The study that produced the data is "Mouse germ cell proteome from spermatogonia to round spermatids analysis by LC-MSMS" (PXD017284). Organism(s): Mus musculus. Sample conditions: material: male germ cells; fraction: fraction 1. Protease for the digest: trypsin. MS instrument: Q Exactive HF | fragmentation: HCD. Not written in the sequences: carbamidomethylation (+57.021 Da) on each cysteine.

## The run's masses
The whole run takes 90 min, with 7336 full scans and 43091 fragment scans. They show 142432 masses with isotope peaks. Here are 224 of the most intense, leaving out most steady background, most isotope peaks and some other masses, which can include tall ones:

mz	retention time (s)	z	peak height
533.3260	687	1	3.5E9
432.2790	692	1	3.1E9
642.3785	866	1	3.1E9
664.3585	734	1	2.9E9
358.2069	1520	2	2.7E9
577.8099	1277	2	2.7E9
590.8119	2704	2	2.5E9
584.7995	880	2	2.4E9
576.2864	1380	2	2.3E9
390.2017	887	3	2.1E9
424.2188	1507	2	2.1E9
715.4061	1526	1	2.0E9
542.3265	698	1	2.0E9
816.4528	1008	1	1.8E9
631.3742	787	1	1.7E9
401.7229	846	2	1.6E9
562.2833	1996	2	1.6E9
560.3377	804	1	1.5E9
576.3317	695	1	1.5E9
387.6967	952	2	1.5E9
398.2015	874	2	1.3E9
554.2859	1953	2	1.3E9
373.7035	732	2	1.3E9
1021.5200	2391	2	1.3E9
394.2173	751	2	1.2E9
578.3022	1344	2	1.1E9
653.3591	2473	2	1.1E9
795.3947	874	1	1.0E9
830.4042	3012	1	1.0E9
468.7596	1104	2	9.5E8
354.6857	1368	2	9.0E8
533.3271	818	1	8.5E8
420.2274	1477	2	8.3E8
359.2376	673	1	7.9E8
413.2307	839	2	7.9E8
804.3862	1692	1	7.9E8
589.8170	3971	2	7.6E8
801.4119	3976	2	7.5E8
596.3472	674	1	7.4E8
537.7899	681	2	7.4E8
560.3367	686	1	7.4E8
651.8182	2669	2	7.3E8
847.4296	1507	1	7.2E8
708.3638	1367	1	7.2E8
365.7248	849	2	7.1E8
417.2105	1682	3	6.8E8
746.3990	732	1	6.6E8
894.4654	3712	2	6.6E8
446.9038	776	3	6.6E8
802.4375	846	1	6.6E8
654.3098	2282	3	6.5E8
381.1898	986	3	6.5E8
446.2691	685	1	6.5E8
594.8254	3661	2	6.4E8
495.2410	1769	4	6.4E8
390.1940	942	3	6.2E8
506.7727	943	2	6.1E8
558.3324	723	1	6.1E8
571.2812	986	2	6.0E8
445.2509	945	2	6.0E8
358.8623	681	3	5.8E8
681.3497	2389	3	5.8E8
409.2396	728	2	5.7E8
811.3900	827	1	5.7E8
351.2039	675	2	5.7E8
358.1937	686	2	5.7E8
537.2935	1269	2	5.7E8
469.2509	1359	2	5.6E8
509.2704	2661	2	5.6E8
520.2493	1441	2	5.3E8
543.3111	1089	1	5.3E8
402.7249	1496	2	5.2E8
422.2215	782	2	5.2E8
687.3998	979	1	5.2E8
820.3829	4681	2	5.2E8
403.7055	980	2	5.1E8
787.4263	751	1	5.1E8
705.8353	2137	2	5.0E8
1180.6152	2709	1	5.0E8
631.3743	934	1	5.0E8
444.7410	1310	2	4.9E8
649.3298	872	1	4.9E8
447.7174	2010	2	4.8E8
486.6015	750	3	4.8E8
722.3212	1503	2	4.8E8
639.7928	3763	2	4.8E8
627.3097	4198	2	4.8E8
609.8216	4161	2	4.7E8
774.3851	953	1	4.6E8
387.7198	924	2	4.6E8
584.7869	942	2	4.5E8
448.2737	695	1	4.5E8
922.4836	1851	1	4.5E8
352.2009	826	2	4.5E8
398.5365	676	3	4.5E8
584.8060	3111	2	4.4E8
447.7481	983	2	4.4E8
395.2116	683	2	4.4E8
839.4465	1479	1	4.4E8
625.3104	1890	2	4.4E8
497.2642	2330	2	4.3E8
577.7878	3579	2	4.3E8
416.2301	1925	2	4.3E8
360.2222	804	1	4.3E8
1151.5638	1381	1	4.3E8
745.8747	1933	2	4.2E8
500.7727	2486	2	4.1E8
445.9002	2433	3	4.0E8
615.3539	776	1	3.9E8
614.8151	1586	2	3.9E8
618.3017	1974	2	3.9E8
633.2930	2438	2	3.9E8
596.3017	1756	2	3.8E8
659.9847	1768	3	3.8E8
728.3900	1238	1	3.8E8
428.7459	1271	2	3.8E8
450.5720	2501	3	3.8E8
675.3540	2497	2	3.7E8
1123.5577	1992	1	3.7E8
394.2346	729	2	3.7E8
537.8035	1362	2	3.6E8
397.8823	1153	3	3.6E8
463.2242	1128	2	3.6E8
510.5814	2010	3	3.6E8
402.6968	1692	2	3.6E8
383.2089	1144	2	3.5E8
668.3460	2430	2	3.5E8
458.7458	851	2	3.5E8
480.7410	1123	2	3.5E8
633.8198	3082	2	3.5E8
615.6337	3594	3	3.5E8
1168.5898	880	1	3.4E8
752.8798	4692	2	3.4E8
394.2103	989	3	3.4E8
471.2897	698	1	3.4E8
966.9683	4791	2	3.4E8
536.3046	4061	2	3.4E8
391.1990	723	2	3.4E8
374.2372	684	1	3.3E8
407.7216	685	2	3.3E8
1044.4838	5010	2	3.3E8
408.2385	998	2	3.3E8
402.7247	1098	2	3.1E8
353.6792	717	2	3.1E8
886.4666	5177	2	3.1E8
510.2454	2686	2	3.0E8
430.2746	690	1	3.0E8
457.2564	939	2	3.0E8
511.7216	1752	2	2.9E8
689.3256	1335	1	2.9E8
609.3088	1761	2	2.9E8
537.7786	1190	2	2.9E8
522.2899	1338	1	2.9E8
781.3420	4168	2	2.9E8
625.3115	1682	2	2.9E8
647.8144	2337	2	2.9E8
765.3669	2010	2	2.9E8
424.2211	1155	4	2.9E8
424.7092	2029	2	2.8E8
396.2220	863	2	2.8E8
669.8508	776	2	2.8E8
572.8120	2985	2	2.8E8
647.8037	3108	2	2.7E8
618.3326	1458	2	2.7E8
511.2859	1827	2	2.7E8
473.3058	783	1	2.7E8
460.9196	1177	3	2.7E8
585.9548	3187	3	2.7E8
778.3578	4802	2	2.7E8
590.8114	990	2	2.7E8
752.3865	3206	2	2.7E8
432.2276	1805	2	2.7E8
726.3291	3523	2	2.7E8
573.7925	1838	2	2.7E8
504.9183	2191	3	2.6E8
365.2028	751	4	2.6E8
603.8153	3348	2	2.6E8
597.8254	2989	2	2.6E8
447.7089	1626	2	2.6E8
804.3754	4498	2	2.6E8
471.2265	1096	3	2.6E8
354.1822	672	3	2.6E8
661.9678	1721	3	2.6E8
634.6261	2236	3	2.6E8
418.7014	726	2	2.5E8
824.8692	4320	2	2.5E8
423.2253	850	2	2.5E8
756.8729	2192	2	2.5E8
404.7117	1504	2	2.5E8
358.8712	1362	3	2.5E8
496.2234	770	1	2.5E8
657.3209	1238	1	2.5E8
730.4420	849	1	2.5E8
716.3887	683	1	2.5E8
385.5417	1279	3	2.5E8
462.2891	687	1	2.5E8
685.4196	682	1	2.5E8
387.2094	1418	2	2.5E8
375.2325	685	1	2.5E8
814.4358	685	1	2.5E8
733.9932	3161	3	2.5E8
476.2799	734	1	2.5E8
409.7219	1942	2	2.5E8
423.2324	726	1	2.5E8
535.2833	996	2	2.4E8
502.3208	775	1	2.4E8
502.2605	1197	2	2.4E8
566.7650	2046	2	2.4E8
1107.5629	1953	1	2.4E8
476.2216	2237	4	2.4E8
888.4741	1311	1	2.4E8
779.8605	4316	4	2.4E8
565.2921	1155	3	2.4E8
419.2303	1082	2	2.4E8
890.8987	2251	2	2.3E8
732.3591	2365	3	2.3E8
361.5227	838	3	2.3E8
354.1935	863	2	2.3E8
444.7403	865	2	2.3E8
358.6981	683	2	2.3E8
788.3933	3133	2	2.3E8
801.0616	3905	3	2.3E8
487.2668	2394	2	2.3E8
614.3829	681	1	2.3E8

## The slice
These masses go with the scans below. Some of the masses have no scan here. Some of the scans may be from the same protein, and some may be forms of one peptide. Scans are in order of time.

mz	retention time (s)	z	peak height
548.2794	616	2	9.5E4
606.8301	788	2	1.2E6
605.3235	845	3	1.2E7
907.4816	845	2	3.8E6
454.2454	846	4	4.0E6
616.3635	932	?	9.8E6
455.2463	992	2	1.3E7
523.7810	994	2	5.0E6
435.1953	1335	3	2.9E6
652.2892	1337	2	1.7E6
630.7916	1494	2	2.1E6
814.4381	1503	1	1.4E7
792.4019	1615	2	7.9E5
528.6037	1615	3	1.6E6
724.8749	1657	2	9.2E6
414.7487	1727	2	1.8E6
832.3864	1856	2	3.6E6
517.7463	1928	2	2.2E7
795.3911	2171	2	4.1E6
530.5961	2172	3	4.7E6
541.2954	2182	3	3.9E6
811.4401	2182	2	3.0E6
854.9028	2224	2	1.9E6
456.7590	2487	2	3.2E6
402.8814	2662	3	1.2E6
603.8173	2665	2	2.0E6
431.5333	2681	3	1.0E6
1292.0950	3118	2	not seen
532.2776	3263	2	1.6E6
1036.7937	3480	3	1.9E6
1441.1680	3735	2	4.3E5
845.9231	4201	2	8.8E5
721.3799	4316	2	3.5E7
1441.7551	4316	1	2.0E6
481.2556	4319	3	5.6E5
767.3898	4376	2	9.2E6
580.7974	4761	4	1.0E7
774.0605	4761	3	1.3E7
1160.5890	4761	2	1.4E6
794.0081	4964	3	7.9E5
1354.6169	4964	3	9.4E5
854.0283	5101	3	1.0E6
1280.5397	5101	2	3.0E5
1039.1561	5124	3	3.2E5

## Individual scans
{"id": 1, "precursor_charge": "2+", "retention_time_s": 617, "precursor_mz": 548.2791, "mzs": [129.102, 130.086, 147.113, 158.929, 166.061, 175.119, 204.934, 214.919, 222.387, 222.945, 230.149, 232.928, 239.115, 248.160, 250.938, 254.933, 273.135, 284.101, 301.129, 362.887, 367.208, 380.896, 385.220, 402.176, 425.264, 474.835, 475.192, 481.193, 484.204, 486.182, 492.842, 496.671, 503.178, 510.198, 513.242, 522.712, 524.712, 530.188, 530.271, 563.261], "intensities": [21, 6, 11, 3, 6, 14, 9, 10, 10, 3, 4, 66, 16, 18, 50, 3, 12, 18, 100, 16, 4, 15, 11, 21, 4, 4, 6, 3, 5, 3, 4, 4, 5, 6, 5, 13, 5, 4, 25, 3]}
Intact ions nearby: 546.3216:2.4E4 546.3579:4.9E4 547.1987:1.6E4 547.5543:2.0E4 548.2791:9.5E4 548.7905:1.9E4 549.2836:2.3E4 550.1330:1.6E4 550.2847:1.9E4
Peak annotations:
y_1-H2O	129.102
y_1-NH3	130.086
y_1	147.113
b_2	230.149
b_3	367.208
y_3	385.220
Possible identities:
1. KTHSQETHK (0.40)
2. anything else (0.60)
Protein: Spermatogenesis associated 31 subfamily E member 1 (Spata31e1, A0A1Y7VN40), if the peptide is right

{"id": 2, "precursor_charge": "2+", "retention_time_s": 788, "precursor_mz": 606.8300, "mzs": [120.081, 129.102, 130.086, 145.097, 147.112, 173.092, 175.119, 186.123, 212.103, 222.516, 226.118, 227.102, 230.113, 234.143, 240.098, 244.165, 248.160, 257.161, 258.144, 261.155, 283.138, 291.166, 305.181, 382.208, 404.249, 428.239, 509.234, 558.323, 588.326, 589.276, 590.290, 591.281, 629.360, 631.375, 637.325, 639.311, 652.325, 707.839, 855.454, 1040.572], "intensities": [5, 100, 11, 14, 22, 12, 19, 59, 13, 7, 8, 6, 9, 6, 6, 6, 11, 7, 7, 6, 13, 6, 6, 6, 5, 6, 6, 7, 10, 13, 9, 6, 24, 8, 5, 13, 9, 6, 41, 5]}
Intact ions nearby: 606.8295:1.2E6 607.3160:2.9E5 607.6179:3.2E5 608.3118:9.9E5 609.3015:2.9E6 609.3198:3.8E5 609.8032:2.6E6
Peak annotations:
y_1-H2O	129.102
y_1-NH3	130.086
a_2	145.097
y_1	147.112
b_2	173.092
b_3-H2O	212.103
b_3	230.113
y_2	248.160
internal AGK	257.161
internal PNA	283.138
internal PNAV	382.208
internal PEPNA	509.234
y_6	629.360
y_8	855.454
y_10	1040.572
Possible identities:
1. TAGKPEPNAVTK (0.99)
Protein: Microtubule-associated protein 4 (Map4, P27546)

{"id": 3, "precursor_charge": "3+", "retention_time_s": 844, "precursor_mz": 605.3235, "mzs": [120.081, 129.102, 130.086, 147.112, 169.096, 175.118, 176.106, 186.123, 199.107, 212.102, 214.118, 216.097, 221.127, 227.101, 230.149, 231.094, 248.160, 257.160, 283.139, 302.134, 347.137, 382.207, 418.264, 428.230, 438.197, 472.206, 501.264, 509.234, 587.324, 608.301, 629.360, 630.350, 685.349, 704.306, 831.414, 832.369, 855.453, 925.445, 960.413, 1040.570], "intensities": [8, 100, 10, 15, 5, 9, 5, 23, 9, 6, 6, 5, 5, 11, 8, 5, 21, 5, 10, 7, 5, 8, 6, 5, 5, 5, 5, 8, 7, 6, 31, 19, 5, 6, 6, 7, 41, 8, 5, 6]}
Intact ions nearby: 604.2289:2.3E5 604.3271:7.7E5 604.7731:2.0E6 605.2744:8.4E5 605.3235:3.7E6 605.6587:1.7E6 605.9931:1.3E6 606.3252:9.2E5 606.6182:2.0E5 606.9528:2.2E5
Relative to scan 2, the neutral mass is about 601.30 Da heavier. Recurring here: scan 2's y_1, y_2, y_6, y_8 and y_10. Moved by the same mass: that scan's b_3 to 831.414 (b_9 here).
Peak annotations:
y_1-H2O	129.102
y_1-NH3	130.086
y_1	147.112
b_2	230.149
y_2	248.160
internal AGK	257.160
internal PNA	283.139
internal TEA	302.134
internal PNAV	382.207
y_4	418.264
y_8++	428.230
internal PEPN	438.197
b_5	501.264
internal PEPNA	509.234
internal PEPNAV	608.301
y_6	629.360
b_7-H2O	685.349
b_9	831.414
y_8	855.453
y_10	1040.570
Possible identities:
1. KTEAATTAGKPEPNAVTK (0.99)
Protein: Microtubule-associated protein 4 (Map4, P27546)

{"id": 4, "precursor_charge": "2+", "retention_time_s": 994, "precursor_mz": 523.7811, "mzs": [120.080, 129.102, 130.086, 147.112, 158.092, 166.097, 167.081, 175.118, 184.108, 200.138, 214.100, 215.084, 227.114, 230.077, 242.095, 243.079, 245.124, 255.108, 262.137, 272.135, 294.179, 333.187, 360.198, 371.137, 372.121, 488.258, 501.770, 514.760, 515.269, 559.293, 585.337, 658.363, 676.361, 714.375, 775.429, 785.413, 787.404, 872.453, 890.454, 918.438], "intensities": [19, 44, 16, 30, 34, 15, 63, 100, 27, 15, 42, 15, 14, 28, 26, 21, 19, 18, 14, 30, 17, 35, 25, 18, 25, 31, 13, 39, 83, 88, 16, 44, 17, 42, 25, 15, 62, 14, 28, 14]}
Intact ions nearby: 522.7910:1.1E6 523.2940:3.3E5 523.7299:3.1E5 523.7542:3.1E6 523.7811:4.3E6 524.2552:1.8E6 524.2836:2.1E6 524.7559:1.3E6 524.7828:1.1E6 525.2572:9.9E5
Peak annotations:
y_1-NH3	158.092
y_1	175.118
y_2-NH3	245.124
b_2-NH3	255.108
b_2	272.135
y_3	333.187
p-NH3++	515.269
b_5	585.337
y_6	676.361
b_6	714.375
y_7	775.429
b_7	785.413
b_8	872.453
y_8	890.454
Possible identities:
1. RDVTLEASR (0.99)
Protein: Serine/threonine-protein phosphatase 2A 55 kDa regulatory subunit B delta isoform (Ppp2r2d, Q925E7) (or a close relative)

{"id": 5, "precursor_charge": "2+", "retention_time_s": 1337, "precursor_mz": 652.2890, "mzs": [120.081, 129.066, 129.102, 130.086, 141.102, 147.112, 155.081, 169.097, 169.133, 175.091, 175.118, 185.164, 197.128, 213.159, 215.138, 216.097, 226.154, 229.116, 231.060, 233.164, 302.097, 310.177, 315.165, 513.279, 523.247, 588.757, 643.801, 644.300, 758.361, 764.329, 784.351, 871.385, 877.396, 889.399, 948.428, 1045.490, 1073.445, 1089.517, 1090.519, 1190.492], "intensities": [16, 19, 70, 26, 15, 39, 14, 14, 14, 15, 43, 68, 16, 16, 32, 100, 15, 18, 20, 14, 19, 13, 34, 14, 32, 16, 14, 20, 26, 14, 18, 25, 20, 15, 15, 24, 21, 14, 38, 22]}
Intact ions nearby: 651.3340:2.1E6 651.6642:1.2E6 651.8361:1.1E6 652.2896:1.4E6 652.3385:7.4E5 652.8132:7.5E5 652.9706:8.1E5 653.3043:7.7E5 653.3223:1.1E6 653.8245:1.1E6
Peak annotations:
y_1-H2O	129.102
y_1-NH3	130.086
y_1	147.112
b_2	229.116
y_5	513.279
y_7	758.361
y_8-H2O	871.385
y_8	889.399
y_11	1190.492
Possible identities:
1. IN(deam)DAMNMGHTAK (0.99)
Protein: Ubiquinone biosynthesis protein COQ9, mitochondrial (Coq9, Q8K1Z0)

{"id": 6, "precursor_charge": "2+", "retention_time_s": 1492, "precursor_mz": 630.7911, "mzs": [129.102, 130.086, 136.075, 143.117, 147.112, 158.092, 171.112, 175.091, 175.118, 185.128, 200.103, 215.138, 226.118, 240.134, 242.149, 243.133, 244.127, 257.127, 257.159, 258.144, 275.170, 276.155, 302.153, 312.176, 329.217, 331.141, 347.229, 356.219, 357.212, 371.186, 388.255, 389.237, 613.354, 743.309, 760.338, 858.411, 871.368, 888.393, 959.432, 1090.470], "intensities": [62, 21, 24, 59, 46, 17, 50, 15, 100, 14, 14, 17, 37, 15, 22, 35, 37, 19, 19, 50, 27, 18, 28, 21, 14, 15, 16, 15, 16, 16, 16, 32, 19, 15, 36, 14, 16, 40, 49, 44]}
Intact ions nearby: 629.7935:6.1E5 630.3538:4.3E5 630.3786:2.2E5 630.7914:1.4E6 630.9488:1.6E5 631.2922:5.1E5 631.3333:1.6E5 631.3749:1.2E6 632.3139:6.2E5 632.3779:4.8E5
Peak annotations:
a_2	143.117
y_1-NH3	158.092
b_2	171.112
y_1	175.118
b_3	302.153
internal MAQ	331.141
y_6-NH3	743.309
y_6	760.338
y_7-NH3	871.368
y_7	888.393
y_8	959.432
y_9	1090.470
Possible identities:
1. AVMAQQPNMDR (0.99)
Protein: Nonsense-mediated mRNA decay factor SMG7 (Smg7, Q5RJH6)

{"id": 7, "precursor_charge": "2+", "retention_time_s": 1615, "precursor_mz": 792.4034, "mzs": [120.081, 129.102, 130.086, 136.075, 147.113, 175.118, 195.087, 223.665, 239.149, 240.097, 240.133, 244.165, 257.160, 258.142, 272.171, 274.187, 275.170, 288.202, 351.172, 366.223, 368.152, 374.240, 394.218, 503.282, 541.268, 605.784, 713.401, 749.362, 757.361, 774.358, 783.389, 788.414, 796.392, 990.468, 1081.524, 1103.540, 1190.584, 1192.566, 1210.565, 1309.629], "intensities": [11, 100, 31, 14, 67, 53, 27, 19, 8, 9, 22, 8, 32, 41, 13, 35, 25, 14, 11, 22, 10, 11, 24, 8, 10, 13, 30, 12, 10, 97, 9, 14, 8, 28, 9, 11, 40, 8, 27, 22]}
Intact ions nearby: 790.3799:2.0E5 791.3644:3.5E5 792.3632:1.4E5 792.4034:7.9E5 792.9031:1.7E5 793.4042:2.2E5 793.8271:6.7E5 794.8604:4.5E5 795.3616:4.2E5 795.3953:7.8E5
Peak annotations:
y_1-H2O	129.102
y_1-NH3	130.086
y_1	147.113
internal GH	195.087
b_3-H2O	239.149
b_3-NH3	240.133
b_3	257.160
y_2-NH3	258.142
y_2	275.170
a_4	366.223
y_3	374.240
b_4	394.218
y_4	503.282
b_11++	541.268
b_12++	605.784
p-H2O++	783.389
y_7	788.414
b_8	796.392
y_9	990.468
b_11	1081.524
y_10	1103.540
y_11	1190.584
b_12-H2O	1192.566
b_12	1210.565
b_13	1309.629
Possible identities:
1. AKGHSLSDGLDEVQK (0.99)
Protein: Metaxin-2 (Mtx2, O88441)

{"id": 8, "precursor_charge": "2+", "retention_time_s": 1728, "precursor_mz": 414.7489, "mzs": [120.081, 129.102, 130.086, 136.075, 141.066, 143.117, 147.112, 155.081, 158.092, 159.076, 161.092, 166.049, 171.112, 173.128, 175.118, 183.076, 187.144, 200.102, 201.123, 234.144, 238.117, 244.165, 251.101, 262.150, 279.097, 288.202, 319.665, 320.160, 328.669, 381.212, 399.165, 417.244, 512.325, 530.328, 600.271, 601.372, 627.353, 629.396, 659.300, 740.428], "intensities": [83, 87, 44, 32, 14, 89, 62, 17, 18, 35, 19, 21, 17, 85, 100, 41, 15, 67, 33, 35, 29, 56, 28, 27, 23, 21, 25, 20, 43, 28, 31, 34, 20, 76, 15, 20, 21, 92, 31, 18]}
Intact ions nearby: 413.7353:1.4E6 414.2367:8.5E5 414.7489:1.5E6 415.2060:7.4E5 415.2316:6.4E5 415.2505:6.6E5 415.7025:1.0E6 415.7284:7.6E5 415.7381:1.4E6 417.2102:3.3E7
Peak annotations:
y_1-NH3	158.092
y_1	175.118
b_2-NH3	183.076
b_2	200.102
y_3	417.244
y_4	530.328
y_5	629.396
y_6-NH3	740.428
Possible identities:
1. AQVLLER (0.98)
Protein: Threonine synthase-like 1 (Thnsl1, Q8BH55)

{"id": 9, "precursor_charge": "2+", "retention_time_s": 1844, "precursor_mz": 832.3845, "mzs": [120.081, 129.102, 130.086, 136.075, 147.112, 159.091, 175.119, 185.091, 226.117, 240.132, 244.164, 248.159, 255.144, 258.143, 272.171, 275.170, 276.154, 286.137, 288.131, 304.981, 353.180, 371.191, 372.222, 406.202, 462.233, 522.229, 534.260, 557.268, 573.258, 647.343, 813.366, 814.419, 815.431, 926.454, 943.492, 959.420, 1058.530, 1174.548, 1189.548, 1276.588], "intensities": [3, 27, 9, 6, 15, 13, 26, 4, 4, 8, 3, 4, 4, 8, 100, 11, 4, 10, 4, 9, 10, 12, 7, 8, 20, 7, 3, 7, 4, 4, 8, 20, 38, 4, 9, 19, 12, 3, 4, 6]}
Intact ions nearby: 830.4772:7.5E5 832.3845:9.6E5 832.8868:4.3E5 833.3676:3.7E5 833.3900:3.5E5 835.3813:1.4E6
Peak annotations:
y_1	175.119
y_4	406.202
y_5	534.260
y_6	647.343
y_8	815.431
y_9	943.492
y_11	1189.548
y_12	1276.588
Possible identities:
1. SSVNSMDQPALQGSSR (0.99)
Protein: KAT8 regulatory NSL complex subunit 1 (Kansl1, Q80TG1)

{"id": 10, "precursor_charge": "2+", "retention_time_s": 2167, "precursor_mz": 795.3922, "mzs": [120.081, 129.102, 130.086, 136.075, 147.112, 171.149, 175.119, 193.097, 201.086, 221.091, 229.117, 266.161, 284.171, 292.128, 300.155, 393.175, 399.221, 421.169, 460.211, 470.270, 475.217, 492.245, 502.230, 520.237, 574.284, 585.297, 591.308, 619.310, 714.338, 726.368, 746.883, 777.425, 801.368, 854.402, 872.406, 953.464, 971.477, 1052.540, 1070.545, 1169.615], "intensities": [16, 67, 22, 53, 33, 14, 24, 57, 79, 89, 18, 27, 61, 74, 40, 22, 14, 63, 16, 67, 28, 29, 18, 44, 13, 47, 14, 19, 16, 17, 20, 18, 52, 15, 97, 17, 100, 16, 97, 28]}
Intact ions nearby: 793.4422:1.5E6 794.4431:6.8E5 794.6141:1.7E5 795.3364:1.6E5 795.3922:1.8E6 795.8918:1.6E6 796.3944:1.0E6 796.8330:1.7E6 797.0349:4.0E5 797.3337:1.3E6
Peak annotations:
y_1-H2O	129.102
y_1-NH3	130.086
imm. Y	136.075
y_1	147.112
a_2	193.097
internal AE	201.086
b_2	221.091
internal EV	229.117
y_2-H2O	266.161
y_2	284.171
b_3	292.128
internal AEV	300.155
a_4	393.175
internal AEVV	399.221
b_4	421.169
y_4	470.270
a_5	492.245
b_5-H2O	502.230
b_5	520.237
y_5	585.297
a_6	591.308
b_6	619.310
y_6	714.338
y_7	801.368
y_8-H2O	854.402
y_8	872.406
y_9-H2O	953.464
y_9	971.477
y_10-H2O	1052.540
y_10	1070.545
y_11	1169.615
Possible identities:
1. GYAEVVVASEN(deam)SVHK (0.99)
Protein: Cleavage and polyadenylation specificity factor subunit 7 (Cpsf7, Q8BTV2)

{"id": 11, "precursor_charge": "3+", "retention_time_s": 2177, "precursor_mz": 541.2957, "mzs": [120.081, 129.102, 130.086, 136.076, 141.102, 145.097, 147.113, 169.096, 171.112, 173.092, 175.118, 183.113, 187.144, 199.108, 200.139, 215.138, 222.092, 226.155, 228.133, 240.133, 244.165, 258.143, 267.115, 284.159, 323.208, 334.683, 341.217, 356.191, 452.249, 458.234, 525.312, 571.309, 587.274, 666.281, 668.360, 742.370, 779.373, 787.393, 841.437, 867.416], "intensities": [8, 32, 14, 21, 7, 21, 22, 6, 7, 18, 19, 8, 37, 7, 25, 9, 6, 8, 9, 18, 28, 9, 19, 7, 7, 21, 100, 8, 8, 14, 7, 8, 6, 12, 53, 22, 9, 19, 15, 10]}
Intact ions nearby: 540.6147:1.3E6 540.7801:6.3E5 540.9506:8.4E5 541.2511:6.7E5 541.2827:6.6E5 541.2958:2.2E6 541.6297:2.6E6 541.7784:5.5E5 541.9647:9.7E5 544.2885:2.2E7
Peak annotations:
y_1-H2O	129.102
y_1-NH3	130.086
y_1	147.113
y_3++	171.112
internal PT	199.108
a_2	200.139
y_2-H2O	226.155
b_2	228.133
internal KE-H2O	240.133
y_2	244.165
internal KE	258.143
y_3-H2O	323.208
y_6++	334.683
y_3	341.217
b_3	356.191
y_4-H2O	452.249
y_5	571.309
y_6	668.360
b_6	742.370
b_7	841.437
Possible identities:
1. NLQKEEVLPTEPPK (0.99)
Protein: RAD51-associated protein 1 (Rad51ap1, Q8C551)

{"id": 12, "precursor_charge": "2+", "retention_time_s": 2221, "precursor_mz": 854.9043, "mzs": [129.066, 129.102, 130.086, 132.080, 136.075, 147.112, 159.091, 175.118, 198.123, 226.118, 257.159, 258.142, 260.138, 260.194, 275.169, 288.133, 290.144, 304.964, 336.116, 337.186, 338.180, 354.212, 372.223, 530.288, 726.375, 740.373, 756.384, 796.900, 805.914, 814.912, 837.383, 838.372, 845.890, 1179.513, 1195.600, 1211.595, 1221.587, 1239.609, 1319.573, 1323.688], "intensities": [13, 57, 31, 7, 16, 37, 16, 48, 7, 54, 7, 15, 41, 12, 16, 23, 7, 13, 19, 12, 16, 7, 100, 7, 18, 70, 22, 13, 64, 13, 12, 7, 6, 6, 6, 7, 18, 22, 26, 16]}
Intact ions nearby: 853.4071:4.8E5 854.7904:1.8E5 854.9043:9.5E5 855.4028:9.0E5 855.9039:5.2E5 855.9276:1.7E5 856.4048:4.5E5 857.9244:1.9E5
Peak annotations:
y_1-H2O	129.102
y_1-NH3	130.086
y_1	147.112
imm. W	159.091
internal PQ-CO	198.123
internal PQ	226.118
y_2-H2O	257.159
y_2-NH3	258.142
a_2	260.138
y_2	275.169
b_2	288.133
y_3-H2O	354.212
y_3	372.223
y_5	530.288
y_7	756.384
p-H3PO4++	805.914
p-H2O++	845.890
b_10	1179.513
b_12-H3PO4	1239.609
b_12-H2O	1319.573
y_13-H3PO4	1323.688
Possible identities:
1. TWGSVVRS(ph)PEGTPQK (0.55)
2. TWGS(ph)VVRSPEGTPQK (0.25)
3. anything else (0.20)
Protein: Zinc finger C3HC-type protein 1 (Zc3hc1, Q80YV2), if the peptide is right

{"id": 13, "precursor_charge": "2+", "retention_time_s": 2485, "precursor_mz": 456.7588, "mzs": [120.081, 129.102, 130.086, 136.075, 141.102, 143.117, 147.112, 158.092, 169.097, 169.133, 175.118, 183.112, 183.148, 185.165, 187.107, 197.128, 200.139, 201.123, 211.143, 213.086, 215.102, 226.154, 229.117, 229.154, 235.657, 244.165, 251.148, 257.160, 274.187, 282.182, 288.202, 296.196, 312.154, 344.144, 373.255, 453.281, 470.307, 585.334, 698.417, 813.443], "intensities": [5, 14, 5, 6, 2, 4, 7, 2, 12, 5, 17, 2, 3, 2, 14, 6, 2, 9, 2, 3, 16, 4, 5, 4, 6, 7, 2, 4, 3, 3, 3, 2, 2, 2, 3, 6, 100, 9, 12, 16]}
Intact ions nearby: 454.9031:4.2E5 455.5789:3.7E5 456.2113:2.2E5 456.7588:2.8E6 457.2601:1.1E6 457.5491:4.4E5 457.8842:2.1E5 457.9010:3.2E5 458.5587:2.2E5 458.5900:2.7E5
Peak annotations:
y_1-NH3	158.092
internal PV-CO	169.133
y_1	175.118
a_2	187.107
internal PV	197.128
internal DL-CO	201.123
internal DP	213.086
b_2	215.102
internal DL	229.117
y_4++	235.657
y_2-NH3	257.160
y_2	274.187
internal PVV	296.196
internal DPV	312.154
internal DLD	344.144
y_3	373.255
y_4-NH3	453.281
y_4	470.307
y_5	585.334
y_6	698.417
y_7	813.443
Possible identities:
1. VDLDPVVR (0.99)
Protein: Coiled-coil domain containing 71 like (Ccdc71l, E9Q4T4)

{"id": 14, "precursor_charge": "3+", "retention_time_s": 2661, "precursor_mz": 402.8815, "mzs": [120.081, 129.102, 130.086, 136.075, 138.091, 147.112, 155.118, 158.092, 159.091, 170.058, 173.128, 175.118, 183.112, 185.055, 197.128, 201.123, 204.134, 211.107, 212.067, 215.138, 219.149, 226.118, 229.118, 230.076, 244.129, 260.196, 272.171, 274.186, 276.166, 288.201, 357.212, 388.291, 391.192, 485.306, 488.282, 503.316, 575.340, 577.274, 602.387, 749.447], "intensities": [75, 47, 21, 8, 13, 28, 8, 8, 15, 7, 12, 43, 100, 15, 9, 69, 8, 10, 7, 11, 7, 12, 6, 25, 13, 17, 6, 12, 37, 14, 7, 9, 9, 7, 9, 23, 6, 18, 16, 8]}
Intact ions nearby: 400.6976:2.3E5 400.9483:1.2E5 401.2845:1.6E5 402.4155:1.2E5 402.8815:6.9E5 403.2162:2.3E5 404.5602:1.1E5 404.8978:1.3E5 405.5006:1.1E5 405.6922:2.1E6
Peak annotations:
imm. F	120.081
y_1-H2O	129.102
y_1-NH3	130.086
y_1	147.112
a_2	201.123
b_2-H2O	211.107
b_2	229.118
y_2	260.196
internal DKL	357.212
y_3	388.291
y_4-H2O	485.306
y_4	503.316
y_5	602.387
y_6	749.447
Possible identities:
1. EVDNFVDKLK (0.99)
Protein: Coatomer subunit delta (Arcn1, Q5XJY5)

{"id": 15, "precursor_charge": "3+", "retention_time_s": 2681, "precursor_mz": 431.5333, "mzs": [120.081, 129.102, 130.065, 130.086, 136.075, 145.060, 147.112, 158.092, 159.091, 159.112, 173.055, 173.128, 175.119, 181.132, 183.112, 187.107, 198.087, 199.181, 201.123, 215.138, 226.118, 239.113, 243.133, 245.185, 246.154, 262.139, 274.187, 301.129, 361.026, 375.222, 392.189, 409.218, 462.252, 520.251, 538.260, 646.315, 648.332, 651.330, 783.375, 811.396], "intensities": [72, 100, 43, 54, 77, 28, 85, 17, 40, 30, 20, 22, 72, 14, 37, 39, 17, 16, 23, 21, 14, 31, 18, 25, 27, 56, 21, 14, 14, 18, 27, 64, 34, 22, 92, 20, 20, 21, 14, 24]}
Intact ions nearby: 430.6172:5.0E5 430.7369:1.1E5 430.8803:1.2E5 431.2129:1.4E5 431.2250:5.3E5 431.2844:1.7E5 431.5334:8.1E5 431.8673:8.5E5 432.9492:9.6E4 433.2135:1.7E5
Peak annotations:
y_1-H2O	129.102
y_1-NH3	130.086
y_1	147.112
a_2	159.112
b_2	187.107
y_2	262.139
y_3	375.222
Possible identities:
1. SVASDDVEDLDK (0.45)
2. anything else (0.55)
Protein: RAD51-associated protein 1 (Rad51ap1, Q8C551), if the peptide is right

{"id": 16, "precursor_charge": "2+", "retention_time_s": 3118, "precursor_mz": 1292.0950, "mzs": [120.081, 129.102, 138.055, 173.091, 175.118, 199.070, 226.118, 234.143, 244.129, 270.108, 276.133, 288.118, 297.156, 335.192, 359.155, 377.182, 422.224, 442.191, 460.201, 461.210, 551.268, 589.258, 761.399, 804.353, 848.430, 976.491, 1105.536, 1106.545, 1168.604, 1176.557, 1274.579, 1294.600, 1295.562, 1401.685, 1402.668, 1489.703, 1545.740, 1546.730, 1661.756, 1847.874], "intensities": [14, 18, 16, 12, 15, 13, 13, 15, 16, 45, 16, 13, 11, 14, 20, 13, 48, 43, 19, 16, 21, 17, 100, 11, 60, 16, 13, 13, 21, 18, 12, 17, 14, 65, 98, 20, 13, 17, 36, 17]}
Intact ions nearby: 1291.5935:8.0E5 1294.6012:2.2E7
Peak annotations:
imm. F	120.081
y_1-H2O	129.102
internal TA	173.091
b_2-H2O	199.070
internal TAA-H2O	226.118
y_2	234.143
internal TAA	244.129
b_3-H2O	270.108
internal FQ	276.133
b_3	288.118
y_3	335.192
b_4	359.155
internal TFQ	377.182
y_4	422.224
b_5-H2O	442.191
b_5	460.201
y_5	551.268
b_6-H2O	589.258
y_7	761.399
b_8-H2O	804.353
y_8	848.430
y_9	976.491
y_10	1105.536
y_10 isotope	1106.545
y_11	1176.557
y_13	1402.668
y_14	1489.703
y_15	1546.730
y_16	1661.756
y_18	1847.874
Possible identities:
1. DTAATFQSVDGSPQ(deam)AEQSPLESTSK isolated at M+1 (0.50)
2. DTAATFQSVDGSPQAEQSPLESTSK isolated at M+2 (0.40)
Protein: Zinc finger C3HC-type protein 1 (Zc3hc1, Q80YV2)

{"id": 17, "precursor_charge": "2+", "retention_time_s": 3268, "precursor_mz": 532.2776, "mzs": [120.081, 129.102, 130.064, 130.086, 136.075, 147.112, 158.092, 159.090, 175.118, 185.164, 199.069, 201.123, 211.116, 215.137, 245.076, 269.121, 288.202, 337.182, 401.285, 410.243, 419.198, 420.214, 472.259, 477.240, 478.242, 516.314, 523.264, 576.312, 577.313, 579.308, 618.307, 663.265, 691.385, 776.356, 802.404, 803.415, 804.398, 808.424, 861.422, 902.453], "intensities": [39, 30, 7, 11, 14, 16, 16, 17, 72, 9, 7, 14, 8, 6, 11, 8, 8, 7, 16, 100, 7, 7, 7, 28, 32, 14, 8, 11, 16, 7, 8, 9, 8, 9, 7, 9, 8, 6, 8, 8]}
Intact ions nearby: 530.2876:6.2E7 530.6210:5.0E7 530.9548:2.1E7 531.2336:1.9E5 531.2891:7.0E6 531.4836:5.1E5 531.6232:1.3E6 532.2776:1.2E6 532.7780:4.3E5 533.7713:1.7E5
Peak annotations:
imm. F	120.081
y_1-NH3	158.092
y_1	175.118
b_2	245.076
y_2	288.202
y_3	401.285
y_6++	410.243
y_4	516.314
b_5	663.265
b_6	776.356
Possible identities:
1. EDFRDLIR (0.98)
Protein: NEDD8-activating enzyme E1 regulatory subunit (Nae1, Q8VBW6)

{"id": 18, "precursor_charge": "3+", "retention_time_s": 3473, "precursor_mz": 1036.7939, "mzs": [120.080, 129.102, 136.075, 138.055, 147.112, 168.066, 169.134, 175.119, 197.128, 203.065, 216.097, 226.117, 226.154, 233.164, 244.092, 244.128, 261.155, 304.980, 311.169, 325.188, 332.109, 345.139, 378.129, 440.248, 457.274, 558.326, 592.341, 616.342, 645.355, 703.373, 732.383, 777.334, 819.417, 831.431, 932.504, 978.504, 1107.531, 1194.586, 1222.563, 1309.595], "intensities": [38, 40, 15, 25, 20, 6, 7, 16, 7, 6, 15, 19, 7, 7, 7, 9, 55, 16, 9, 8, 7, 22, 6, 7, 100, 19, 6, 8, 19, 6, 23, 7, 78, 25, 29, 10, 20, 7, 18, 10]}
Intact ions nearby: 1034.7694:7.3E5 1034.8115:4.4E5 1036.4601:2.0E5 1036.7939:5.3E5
Peak annotations:
imm. F	120.080
y_1-H2O	129.102
imm. Y	136.075
y_1	147.112
internal PV-CO	169.134
internal PV	197.128
internal DS	203.065
internal SQ	216.097
b_2	226.154
y_2-NH3	244.128
y_2	261.155
internal PVN	311.169
internal PIN	325.188
internal EDS	332.109
internal DDF	378.129
y_4-NH3	440.248
y_4	457.274
y_5	558.326
b_5	616.342
y_6	645.355
b_6	703.373
y_7	732.383
y_8	819.417
b_7	831.431
y_9	932.504
b_8	978.504
b_9	1107.531
y_11	1194.586
b_10	1222.563
b_11	1309.595
Possible identities:
1. KPINYSQFEDSGNDSDDDFISSSTPVNK isolated at M+2 (0.98)
Protein: RAD51-associated protein 1 (Rad51ap1, Q8C551)

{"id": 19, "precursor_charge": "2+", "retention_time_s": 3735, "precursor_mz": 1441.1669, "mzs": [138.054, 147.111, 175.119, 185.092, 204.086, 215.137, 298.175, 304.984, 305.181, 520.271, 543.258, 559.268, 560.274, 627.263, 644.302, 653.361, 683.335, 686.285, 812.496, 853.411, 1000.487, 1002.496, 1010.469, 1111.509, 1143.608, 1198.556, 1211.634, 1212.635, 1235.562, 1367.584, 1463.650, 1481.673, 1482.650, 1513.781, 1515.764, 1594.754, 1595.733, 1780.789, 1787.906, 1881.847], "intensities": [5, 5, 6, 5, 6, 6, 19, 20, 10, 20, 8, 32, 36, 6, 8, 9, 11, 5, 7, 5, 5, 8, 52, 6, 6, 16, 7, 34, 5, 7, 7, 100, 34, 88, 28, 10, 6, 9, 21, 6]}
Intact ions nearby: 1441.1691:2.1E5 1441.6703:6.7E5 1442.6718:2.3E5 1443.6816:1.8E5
Peak annotations:
y_1	147.111
b_2	185.092
b_3	298.175
y_3	305.181
y_5	520.271
b_5	543.258
b_6	644.302
y_6	683.335
b_8-H2O	853.411
b_9	1000.487
y_9	1010.469
y_10	1111.509
y_11	1198.556
y_13-NH3	1367.584
y_14-H2O	1463.650
y_14	1481.673
y_15	1594.754
y_17	1780.789
y_18	1881.847
Possible identities:
1. SPIMNTNLETGELPGESTPTEYSQSAK (0.99)
Protein: Chloride channel CLIC-like protein 1 (Clcc1, Q99LI2)

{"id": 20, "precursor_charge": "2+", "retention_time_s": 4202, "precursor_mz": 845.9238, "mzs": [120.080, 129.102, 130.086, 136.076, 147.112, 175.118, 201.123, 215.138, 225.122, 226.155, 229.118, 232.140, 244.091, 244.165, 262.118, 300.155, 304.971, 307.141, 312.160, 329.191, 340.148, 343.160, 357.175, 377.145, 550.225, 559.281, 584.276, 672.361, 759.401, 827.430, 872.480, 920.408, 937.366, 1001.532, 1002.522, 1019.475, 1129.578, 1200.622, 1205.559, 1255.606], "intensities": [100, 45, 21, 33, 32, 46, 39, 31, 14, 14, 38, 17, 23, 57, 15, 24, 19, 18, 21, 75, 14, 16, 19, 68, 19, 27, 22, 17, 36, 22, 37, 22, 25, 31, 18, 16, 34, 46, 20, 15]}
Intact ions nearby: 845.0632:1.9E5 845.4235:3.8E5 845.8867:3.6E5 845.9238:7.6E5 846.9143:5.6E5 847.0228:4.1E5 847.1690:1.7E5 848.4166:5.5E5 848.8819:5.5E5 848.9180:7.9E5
Peak annotations: nothing assigned
Possible identities: not identified

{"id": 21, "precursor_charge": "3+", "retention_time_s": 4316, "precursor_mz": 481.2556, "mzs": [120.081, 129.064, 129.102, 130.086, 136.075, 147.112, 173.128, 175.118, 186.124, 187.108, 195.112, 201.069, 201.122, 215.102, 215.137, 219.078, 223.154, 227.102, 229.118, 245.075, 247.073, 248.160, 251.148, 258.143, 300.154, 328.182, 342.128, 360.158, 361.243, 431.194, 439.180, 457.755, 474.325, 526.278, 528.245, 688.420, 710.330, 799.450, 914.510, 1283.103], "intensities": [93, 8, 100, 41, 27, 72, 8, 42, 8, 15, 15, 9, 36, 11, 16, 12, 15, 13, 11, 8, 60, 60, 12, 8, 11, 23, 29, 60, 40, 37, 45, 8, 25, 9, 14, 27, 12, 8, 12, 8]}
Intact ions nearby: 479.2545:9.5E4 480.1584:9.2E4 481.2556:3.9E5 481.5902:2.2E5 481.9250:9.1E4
Peak annotations:
y_1-H2O	129.102
y_1-NH3	130.086
y_1	147.112
internal DV-CO	187.108
internal PP	195.112
internal DL-CO	201.122
internal DV	215.102
internal LT	215.137
a_2	219.078
internal PE	227.102
internal DL	229.118
internal ED	245.075
b_2	247.073
y_2	248.160
internal DLA	300.154
internal DVL	328.182
internal PED	342.128
b_3	360.158
y_3	361.243
b_4	431.194
internal PPED	439.180
y_4	474.325
b_5	528.245
y_6	688.420
y_7-H2O	799.450
y_8	914.510
Possible identities:
1. MDLAPPEDVLLTK (0.99)
Protein: Microtubule-associated protein 4 (Map4, P27546)

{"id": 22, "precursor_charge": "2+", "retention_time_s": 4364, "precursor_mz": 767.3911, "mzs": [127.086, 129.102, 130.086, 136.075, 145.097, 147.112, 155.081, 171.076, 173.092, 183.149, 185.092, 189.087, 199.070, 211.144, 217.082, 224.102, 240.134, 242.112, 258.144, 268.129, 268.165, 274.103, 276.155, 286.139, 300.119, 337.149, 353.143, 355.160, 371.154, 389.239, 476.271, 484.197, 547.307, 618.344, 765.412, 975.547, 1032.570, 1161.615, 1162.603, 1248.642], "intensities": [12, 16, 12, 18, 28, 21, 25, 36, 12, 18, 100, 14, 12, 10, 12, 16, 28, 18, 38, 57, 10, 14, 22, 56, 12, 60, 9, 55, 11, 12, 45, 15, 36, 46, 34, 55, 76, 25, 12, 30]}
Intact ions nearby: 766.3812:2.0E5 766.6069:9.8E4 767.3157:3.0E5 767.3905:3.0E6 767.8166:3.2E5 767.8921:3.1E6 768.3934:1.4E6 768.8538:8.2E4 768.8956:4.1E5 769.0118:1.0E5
Peak annotations:
internal GP-CO	127.086
y_1-H2O	129.102
y_1-NH3	130.086
internal AT-CO	145.097
y_1	147.112
internal GP	155.081
internal TS-H2O	171.076
internal AT	173.092
internal PL-CO	183.149
b_2	185.092
internal TS	189.087
internal SE-H2O	199.070
internal PL	211.144
internal SE	217.082
a_3	258.144
b_3-H2O	268.129
internal GPL	268.165
internal SEG	274.103
y_2	276.155
b_3	286.139
b_4-H2O	355.160
internal SEGP	371.154
y_3	389.239
y_4	476.271
b_5-H2O	484.197
y_5	547.307
y_6	618.344
y_7	765.412
y_9	975.547
y_10	1032.570
y_11	1161.615
y_12	1248.642
Possible identities:
1. (ac)-AATSEGPLFAASIEK (0.99)
Protein: Zinc finger C3HC-type protein 1 (Zc3hc1, Q80YV2)

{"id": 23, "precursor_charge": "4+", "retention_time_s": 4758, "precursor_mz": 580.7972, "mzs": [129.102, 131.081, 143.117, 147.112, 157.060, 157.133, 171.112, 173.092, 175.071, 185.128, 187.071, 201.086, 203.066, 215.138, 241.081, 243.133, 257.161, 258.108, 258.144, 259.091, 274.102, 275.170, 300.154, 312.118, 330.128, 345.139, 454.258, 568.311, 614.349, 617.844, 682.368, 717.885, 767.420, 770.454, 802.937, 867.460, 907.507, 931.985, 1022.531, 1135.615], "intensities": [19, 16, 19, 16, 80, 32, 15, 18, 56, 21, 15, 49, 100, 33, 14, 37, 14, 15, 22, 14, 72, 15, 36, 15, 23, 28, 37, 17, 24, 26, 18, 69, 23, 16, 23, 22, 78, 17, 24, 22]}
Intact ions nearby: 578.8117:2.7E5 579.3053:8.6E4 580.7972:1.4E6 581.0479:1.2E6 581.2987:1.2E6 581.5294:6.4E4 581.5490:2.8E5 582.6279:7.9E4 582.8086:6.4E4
Peak annotations:
y_1-H2O	129.102
internal AV-CO	143.117
y_1	147.112
internal AL-CO	157.133
internal AV	171.112
internal EA-CO	173.092
a_2	175.071
internal AL	185.128
internal DA	187.071
internal EA	201.086
b_2	203.066
internal LE-CO	215.138
internal EE-H2O	241.081
internal LE	243.133
y_2-H2O	257.161
internal EQ	258.108
y_2-NH3	258.144
internal EE	259.091
b_3	274.102
y_2	275.170
internal EAV	300.154
internal EEA-H2O	312.118
internal EEA	330.128
b_4	345.139
y_7++	454.258
y_9++	568.311
y_5	614.349
y_10++	617.844
y_11++	682.368
y_12++	717.885
y_13++	767.420
y_6	770.454
y_14++	802.937
y_15++	867.460
y_7	907.507
y_16++	931.985
y_8	1022.531
y_9	1135.615
Possible identities:
1. SDAALEEAVAEVLDHRPIEQK (0.99)
Protein: Exopolyphosphatase PRUNE1 (Prune1, Q8BIW1)

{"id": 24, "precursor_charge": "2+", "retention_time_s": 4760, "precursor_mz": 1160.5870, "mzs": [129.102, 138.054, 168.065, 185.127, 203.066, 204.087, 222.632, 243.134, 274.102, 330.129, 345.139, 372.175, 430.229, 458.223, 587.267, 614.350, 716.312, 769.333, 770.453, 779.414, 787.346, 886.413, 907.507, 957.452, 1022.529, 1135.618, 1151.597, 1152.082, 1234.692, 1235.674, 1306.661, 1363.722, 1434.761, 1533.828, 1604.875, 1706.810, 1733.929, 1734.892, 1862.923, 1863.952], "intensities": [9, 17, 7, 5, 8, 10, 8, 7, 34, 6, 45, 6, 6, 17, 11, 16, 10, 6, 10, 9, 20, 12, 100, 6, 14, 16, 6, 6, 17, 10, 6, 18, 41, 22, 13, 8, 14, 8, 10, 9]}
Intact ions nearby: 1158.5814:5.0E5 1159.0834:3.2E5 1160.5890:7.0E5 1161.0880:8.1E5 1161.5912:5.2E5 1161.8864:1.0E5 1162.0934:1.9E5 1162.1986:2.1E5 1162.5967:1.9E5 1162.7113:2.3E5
Same neutral mass as scan 23, in a different charge state and at about the same time. The peaks in common include scan 23's b_2, b_3, b_4, y_5, y_6, y_7, y_8 and y_9.
Peak annotations:
y_1-H2O	129.102
internal AL	185.127
b_2	203.066
internal LE	243.134
b_3	274.102
internal EEA	330.129
b_4	345.139
internal LEE	372.175
a_5	430.229
b_5	458.223
b_6	587.267
y_5	614.350
b_7	716.312
b_8-H2O	769.333
y_6	770.453
b_8	787.346
b_9	886.413
y_7	907.507
b_10	957.452
y_8	1022.529
y_9	1135.618
p-H2O++	1151.597
p-NH3++	1152.082
y_10	1234.692
y_11	1363.722
y_12	1434.761
y_13	1533.828
y_14	1604.875
b_16	1706.810
y_15	1733.929
Possible identities:
1. SDAALEEAVAEVLDHRPIEQK (0.99)
Protein: Exopolyphosphatase PRUNE1 (Prune1, Q8BIW1)

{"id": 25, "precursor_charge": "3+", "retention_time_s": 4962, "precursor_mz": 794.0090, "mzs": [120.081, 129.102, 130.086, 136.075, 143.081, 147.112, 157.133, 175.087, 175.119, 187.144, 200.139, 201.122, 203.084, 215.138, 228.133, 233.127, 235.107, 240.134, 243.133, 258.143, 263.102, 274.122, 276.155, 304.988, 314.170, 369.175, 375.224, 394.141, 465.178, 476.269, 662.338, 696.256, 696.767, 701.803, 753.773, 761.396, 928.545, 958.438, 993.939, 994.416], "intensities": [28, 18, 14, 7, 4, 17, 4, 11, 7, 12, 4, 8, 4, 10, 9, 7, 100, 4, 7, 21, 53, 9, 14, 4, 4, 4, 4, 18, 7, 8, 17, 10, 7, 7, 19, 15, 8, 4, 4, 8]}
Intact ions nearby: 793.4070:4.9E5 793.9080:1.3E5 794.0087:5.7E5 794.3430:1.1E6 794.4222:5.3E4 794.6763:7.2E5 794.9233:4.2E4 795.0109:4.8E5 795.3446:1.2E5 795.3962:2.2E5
Peak annotations:
imm. F	120.081
y_1-H2O	129.102
y_1-NH3	130.086
imm. Y	136.075
internal AA	143.081
y_1	147.112
internal MA-CO	175.087
internal TV	201.122
internal MA	203.084
a_2	235.107
y_2-H2O	258.143
b_2	263.102
internal MAA	274.122
y_2	276.155
y_3	375.224
b_3	394.141
b_4	465.178
y_4	476.269
y_6	662.338
y_7	761.396
y_17++	958.438
y_18++	993.939
Possible identities:
1. DFMAALEAEPYDDIVGETVEK with a calcium ion in place of two protons (+37.947 Da) (unlocalised) (0.40)
2. anything else (0.60)
Protein: Microtubule-associated protein 4 (Map4, P27546), if the peptide is right

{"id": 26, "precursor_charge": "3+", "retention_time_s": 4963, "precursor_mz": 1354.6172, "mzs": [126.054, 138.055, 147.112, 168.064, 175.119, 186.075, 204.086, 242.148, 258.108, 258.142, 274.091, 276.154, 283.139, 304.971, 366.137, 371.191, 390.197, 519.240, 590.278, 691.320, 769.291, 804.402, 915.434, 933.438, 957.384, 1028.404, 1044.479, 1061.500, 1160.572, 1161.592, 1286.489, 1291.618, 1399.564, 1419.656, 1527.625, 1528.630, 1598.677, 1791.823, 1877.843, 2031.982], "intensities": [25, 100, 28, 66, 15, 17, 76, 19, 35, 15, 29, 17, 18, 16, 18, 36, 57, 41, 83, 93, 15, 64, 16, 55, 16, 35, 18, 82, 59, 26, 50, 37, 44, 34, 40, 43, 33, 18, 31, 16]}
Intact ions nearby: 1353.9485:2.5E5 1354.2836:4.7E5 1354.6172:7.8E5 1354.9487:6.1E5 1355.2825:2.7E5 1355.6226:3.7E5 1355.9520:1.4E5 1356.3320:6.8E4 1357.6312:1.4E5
Peak annotations:
y_1	147.112
internal LQ	242.148
internal QE	258.108
y_2-H2O	258.142
y_2	276.154
internal ELQ	371.191
y_3	390.197
y_4	519.240
y_5	590.278
y_6	691.320
b_6	769.291
y_7	804.402
y_8-H2O	915.434
y_8	933.438
b_8	957.384
b_9	1028.404
y_9-NH3	1044.479
y_9	1061.500
y_10	1160.572
b_11	1286.489
y_11	1291.618
b_12	1399.564
y_12	1419.656
b_13	1527.625
b_13 isotope	1528.630
b_14	1598.677
y_16	1877.843
Possible identities:
1. MEENQHSTAEELQATLQELSDQQQMVQELTAENEK isolated at M+2 (0.98)
Protein: Cytospin-B (Specc1, Q5SXY1)

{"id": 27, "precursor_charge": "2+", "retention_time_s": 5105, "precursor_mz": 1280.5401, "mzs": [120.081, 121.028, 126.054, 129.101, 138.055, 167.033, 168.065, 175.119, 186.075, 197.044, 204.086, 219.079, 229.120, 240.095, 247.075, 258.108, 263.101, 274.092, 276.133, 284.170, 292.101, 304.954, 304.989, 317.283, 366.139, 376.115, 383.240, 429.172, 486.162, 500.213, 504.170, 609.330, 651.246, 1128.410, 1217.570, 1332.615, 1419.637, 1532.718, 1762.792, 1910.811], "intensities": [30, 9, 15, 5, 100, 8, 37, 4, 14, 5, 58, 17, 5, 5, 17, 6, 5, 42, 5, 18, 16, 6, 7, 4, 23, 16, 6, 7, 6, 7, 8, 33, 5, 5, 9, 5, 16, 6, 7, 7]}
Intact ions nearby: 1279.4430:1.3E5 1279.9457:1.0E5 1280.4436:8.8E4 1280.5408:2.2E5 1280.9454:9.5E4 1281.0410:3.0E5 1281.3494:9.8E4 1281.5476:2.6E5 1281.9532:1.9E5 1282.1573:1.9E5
Peak annotations:
imm. F	120.081
y_1-H2O	129.101
a_2	219.079
b_2	247.075
y_2	284.170
b_3	376.115
y_3	383.240
b_4-H2O	486.162
b_4	504.170
y_5	609.330
b_5	651.246
y_11	1217.570
y_12	1332.615
y_13	1419.637
y_14	1532.718
y_16	1762.792
Possible identities:
1. DMEQFFDDLSDSFSGTEPEVHK (0.99)
Protein: Anaphase-promoting complex subunit 5 (Anapc5, Q8BTZ4)

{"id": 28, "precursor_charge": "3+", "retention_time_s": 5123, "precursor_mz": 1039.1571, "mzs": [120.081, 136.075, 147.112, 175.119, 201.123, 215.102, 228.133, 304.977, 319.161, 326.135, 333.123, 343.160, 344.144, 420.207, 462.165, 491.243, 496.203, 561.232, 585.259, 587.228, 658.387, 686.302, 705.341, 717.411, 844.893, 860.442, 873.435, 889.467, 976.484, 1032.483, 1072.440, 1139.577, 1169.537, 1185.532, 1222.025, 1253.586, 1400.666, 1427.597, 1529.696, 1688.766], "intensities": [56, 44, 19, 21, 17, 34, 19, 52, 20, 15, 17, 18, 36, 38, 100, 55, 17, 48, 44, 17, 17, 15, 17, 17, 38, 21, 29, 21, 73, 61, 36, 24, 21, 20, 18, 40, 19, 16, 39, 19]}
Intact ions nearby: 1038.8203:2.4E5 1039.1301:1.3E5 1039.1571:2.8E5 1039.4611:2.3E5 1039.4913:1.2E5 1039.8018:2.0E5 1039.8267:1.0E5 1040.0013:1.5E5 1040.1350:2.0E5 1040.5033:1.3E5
Peak annotations:
imm. F	120.081
imm. Y	136.075
y_1	147.112
internal IS	201.123
internal VD	215.102
b_3	228.133
y_3	319.161
internal VDE-H2O	326.135
b_4	343.160
internal VDE	344.144
y_4	420.207
y_5	491.243
b_6	587.228
b_7	686.302
y_7	717.411
y_9	889.467
y_10	976.484
b_11	1072.440
b_12	1185.532
y_12	1253.586
y_13	1400.666
y_14	1529.696
Possible identities:
1. GAVDEDVAEADIISTVEFNYSGDLLATGDK isolated at M+1 (0.99)
Protein: Serine/threonine-protein phosphatase 2A 55 kDa regulatory subunit B delta isoform (Ppp2r2d, Q925E7)

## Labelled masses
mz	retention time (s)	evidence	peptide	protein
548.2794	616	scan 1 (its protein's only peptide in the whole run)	KTHSQETHK (only a guess)	Spata31e1, if the peptide is right (rests on one peptide)
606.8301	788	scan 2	TAGKPEPNAVTK	Map4
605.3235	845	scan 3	KTEAATTAGKPEPNAVTK	Map4
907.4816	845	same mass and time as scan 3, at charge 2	KTEAATTAGKPEPNAVTK	Map4
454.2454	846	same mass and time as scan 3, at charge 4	KTEAATTAGKPEPNAVTK	Map4
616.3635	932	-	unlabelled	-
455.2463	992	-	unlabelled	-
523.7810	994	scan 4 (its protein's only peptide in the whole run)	RDVTLEASR	Ppp2r2d (or a close relative) (rests on one peptide)
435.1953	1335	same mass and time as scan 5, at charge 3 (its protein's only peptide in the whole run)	IN(deam)DAMNMGHTAK	Coq9 (rests on one peptide)
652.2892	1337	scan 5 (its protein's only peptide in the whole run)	IN(deam)DAMNMGHTAK	Coq9 (rests on one peptide)
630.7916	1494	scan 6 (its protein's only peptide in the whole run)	AVMAQQPNMDR	Smg7 (rests on one peptide)
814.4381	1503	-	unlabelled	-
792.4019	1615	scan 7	AKGHSLSDGLDEVQK	Mtx2
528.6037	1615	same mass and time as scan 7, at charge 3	AKGHSLSDGLDEVQK	Mtx2
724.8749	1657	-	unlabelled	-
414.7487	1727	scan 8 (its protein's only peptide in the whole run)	AQVLLER	Thnsl1 (rests on one peptide)
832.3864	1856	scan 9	SSVNSMDQPALQGSSR	Kansl1
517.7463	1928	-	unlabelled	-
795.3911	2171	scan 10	GYAEVVVASEN(deam)SVHK	Cpsf7
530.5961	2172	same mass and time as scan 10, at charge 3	GYAEVVVASEN(deam)SVHK	Cpsf7
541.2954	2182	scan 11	NLQKEEVLPTEPPK	Rad51ap1
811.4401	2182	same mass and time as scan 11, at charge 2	NLQKEEVLPTEPPK	Rad51ap1
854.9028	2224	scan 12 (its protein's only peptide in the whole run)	TWGSVVRS(ph)PEGTPQK (uncertain)	Zc3hc1, if the peptide is right (rests on one peptide)
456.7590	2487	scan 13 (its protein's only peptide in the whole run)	VDLDPVVR	Ccdc71l (rests on one peptide)
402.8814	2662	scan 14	EVDNFVDKLK	Arcn1
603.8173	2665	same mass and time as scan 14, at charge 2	EVDNFVDKLK	Arcn1
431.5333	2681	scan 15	SVASDDVEDLDK (only a guess)	Rad51ap1, if the peptide is right
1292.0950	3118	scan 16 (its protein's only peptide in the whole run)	DTAATFQSVDGSPQ(deam)AEQSPLESTSK isolated at M+1 (uncertain)	Zc3hc1 (rests on one peptide)
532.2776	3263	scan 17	EDFRDLIR	Nae1
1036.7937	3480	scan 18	KPINYSQFEDSGNDSDDDFISSSTPVNK isolated at M+2	Rad51ap1
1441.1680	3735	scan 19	SPIMNTNLETGELPGESTPTEYSQSAK	Clcc1
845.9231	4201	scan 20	unlabelled	-
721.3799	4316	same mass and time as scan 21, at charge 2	MDLAPPEDVLLTK	Map4
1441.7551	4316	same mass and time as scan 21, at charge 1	MDLAPPEDVLLTK	Map4
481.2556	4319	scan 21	MDLAPPEDVLLTK	Map4
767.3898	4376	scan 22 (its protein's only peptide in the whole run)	(ac)-AATSEGPLFAASIEK	Zc3hc1 (rests on one peptide)
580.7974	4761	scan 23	SDAALEEAVAEVLDHRPIEQK	Prune1
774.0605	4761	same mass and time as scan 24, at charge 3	SDAALEEAVAEVLDHRPIEQK	Prune1
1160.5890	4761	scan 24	SDAALEEAVAEVLDHRPIEQK	Prune1
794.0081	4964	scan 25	DFMAALEAEPYDDIVGETVEK with a calcium ion in place of two protons (+37.947 Da) (unlocalised) (only a guess)	Map4, if the peptide is right
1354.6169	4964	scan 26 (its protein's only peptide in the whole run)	MEENQHSTAEELQATLQELSDQQQMVQELTAENEK isolated at M+2	Specc1 (rests on one peptide)
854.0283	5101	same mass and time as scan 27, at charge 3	DMEQFFDDLSDSFSGTEPEVHK	Anapc5
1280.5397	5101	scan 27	DMEQFFDDLSDSFSGTEPEVHK	Anapc5
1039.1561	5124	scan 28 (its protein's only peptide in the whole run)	GAVDEDVAEADIISTVEFNYSGDLLATGDK isolated at M+1	Ppp2r2d (rests on one peptide)

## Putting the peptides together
- Scans 2, 3 and 21: 3 peptides of Microtubule-associated protein 4 (Map4, P27546). These scans cover residues 357-369 and 932-949 of its 1125 residues. Scan 25 may belong here too.
- Scans 4 and 28: 2 peptides of Serine/threonine-protein phosphatase 2A 55 kDa regulatory subunit B delta isoform (Ppp2r2d, Q925E7). These scans cover residues 25-54 and 381-389 of its 453 residues. 1 of the peptides could also come from a close relative.
- Scans 11 and 18: 2 peptides of RAD51-associated protein 1 (Rad51ap1, Q8C551). These scans cover residues 9-36 and 55-68 of its 337 residues. Scan 15 may belong here too.
- Scans 16 and 22: 2 peptides of Zinc finger C3HC-type protein 1 (Zc3hc1, Q80YV2). These scans cover residues 2-16 and 51-75 of its 501 residues. Scan 12 may belong here too.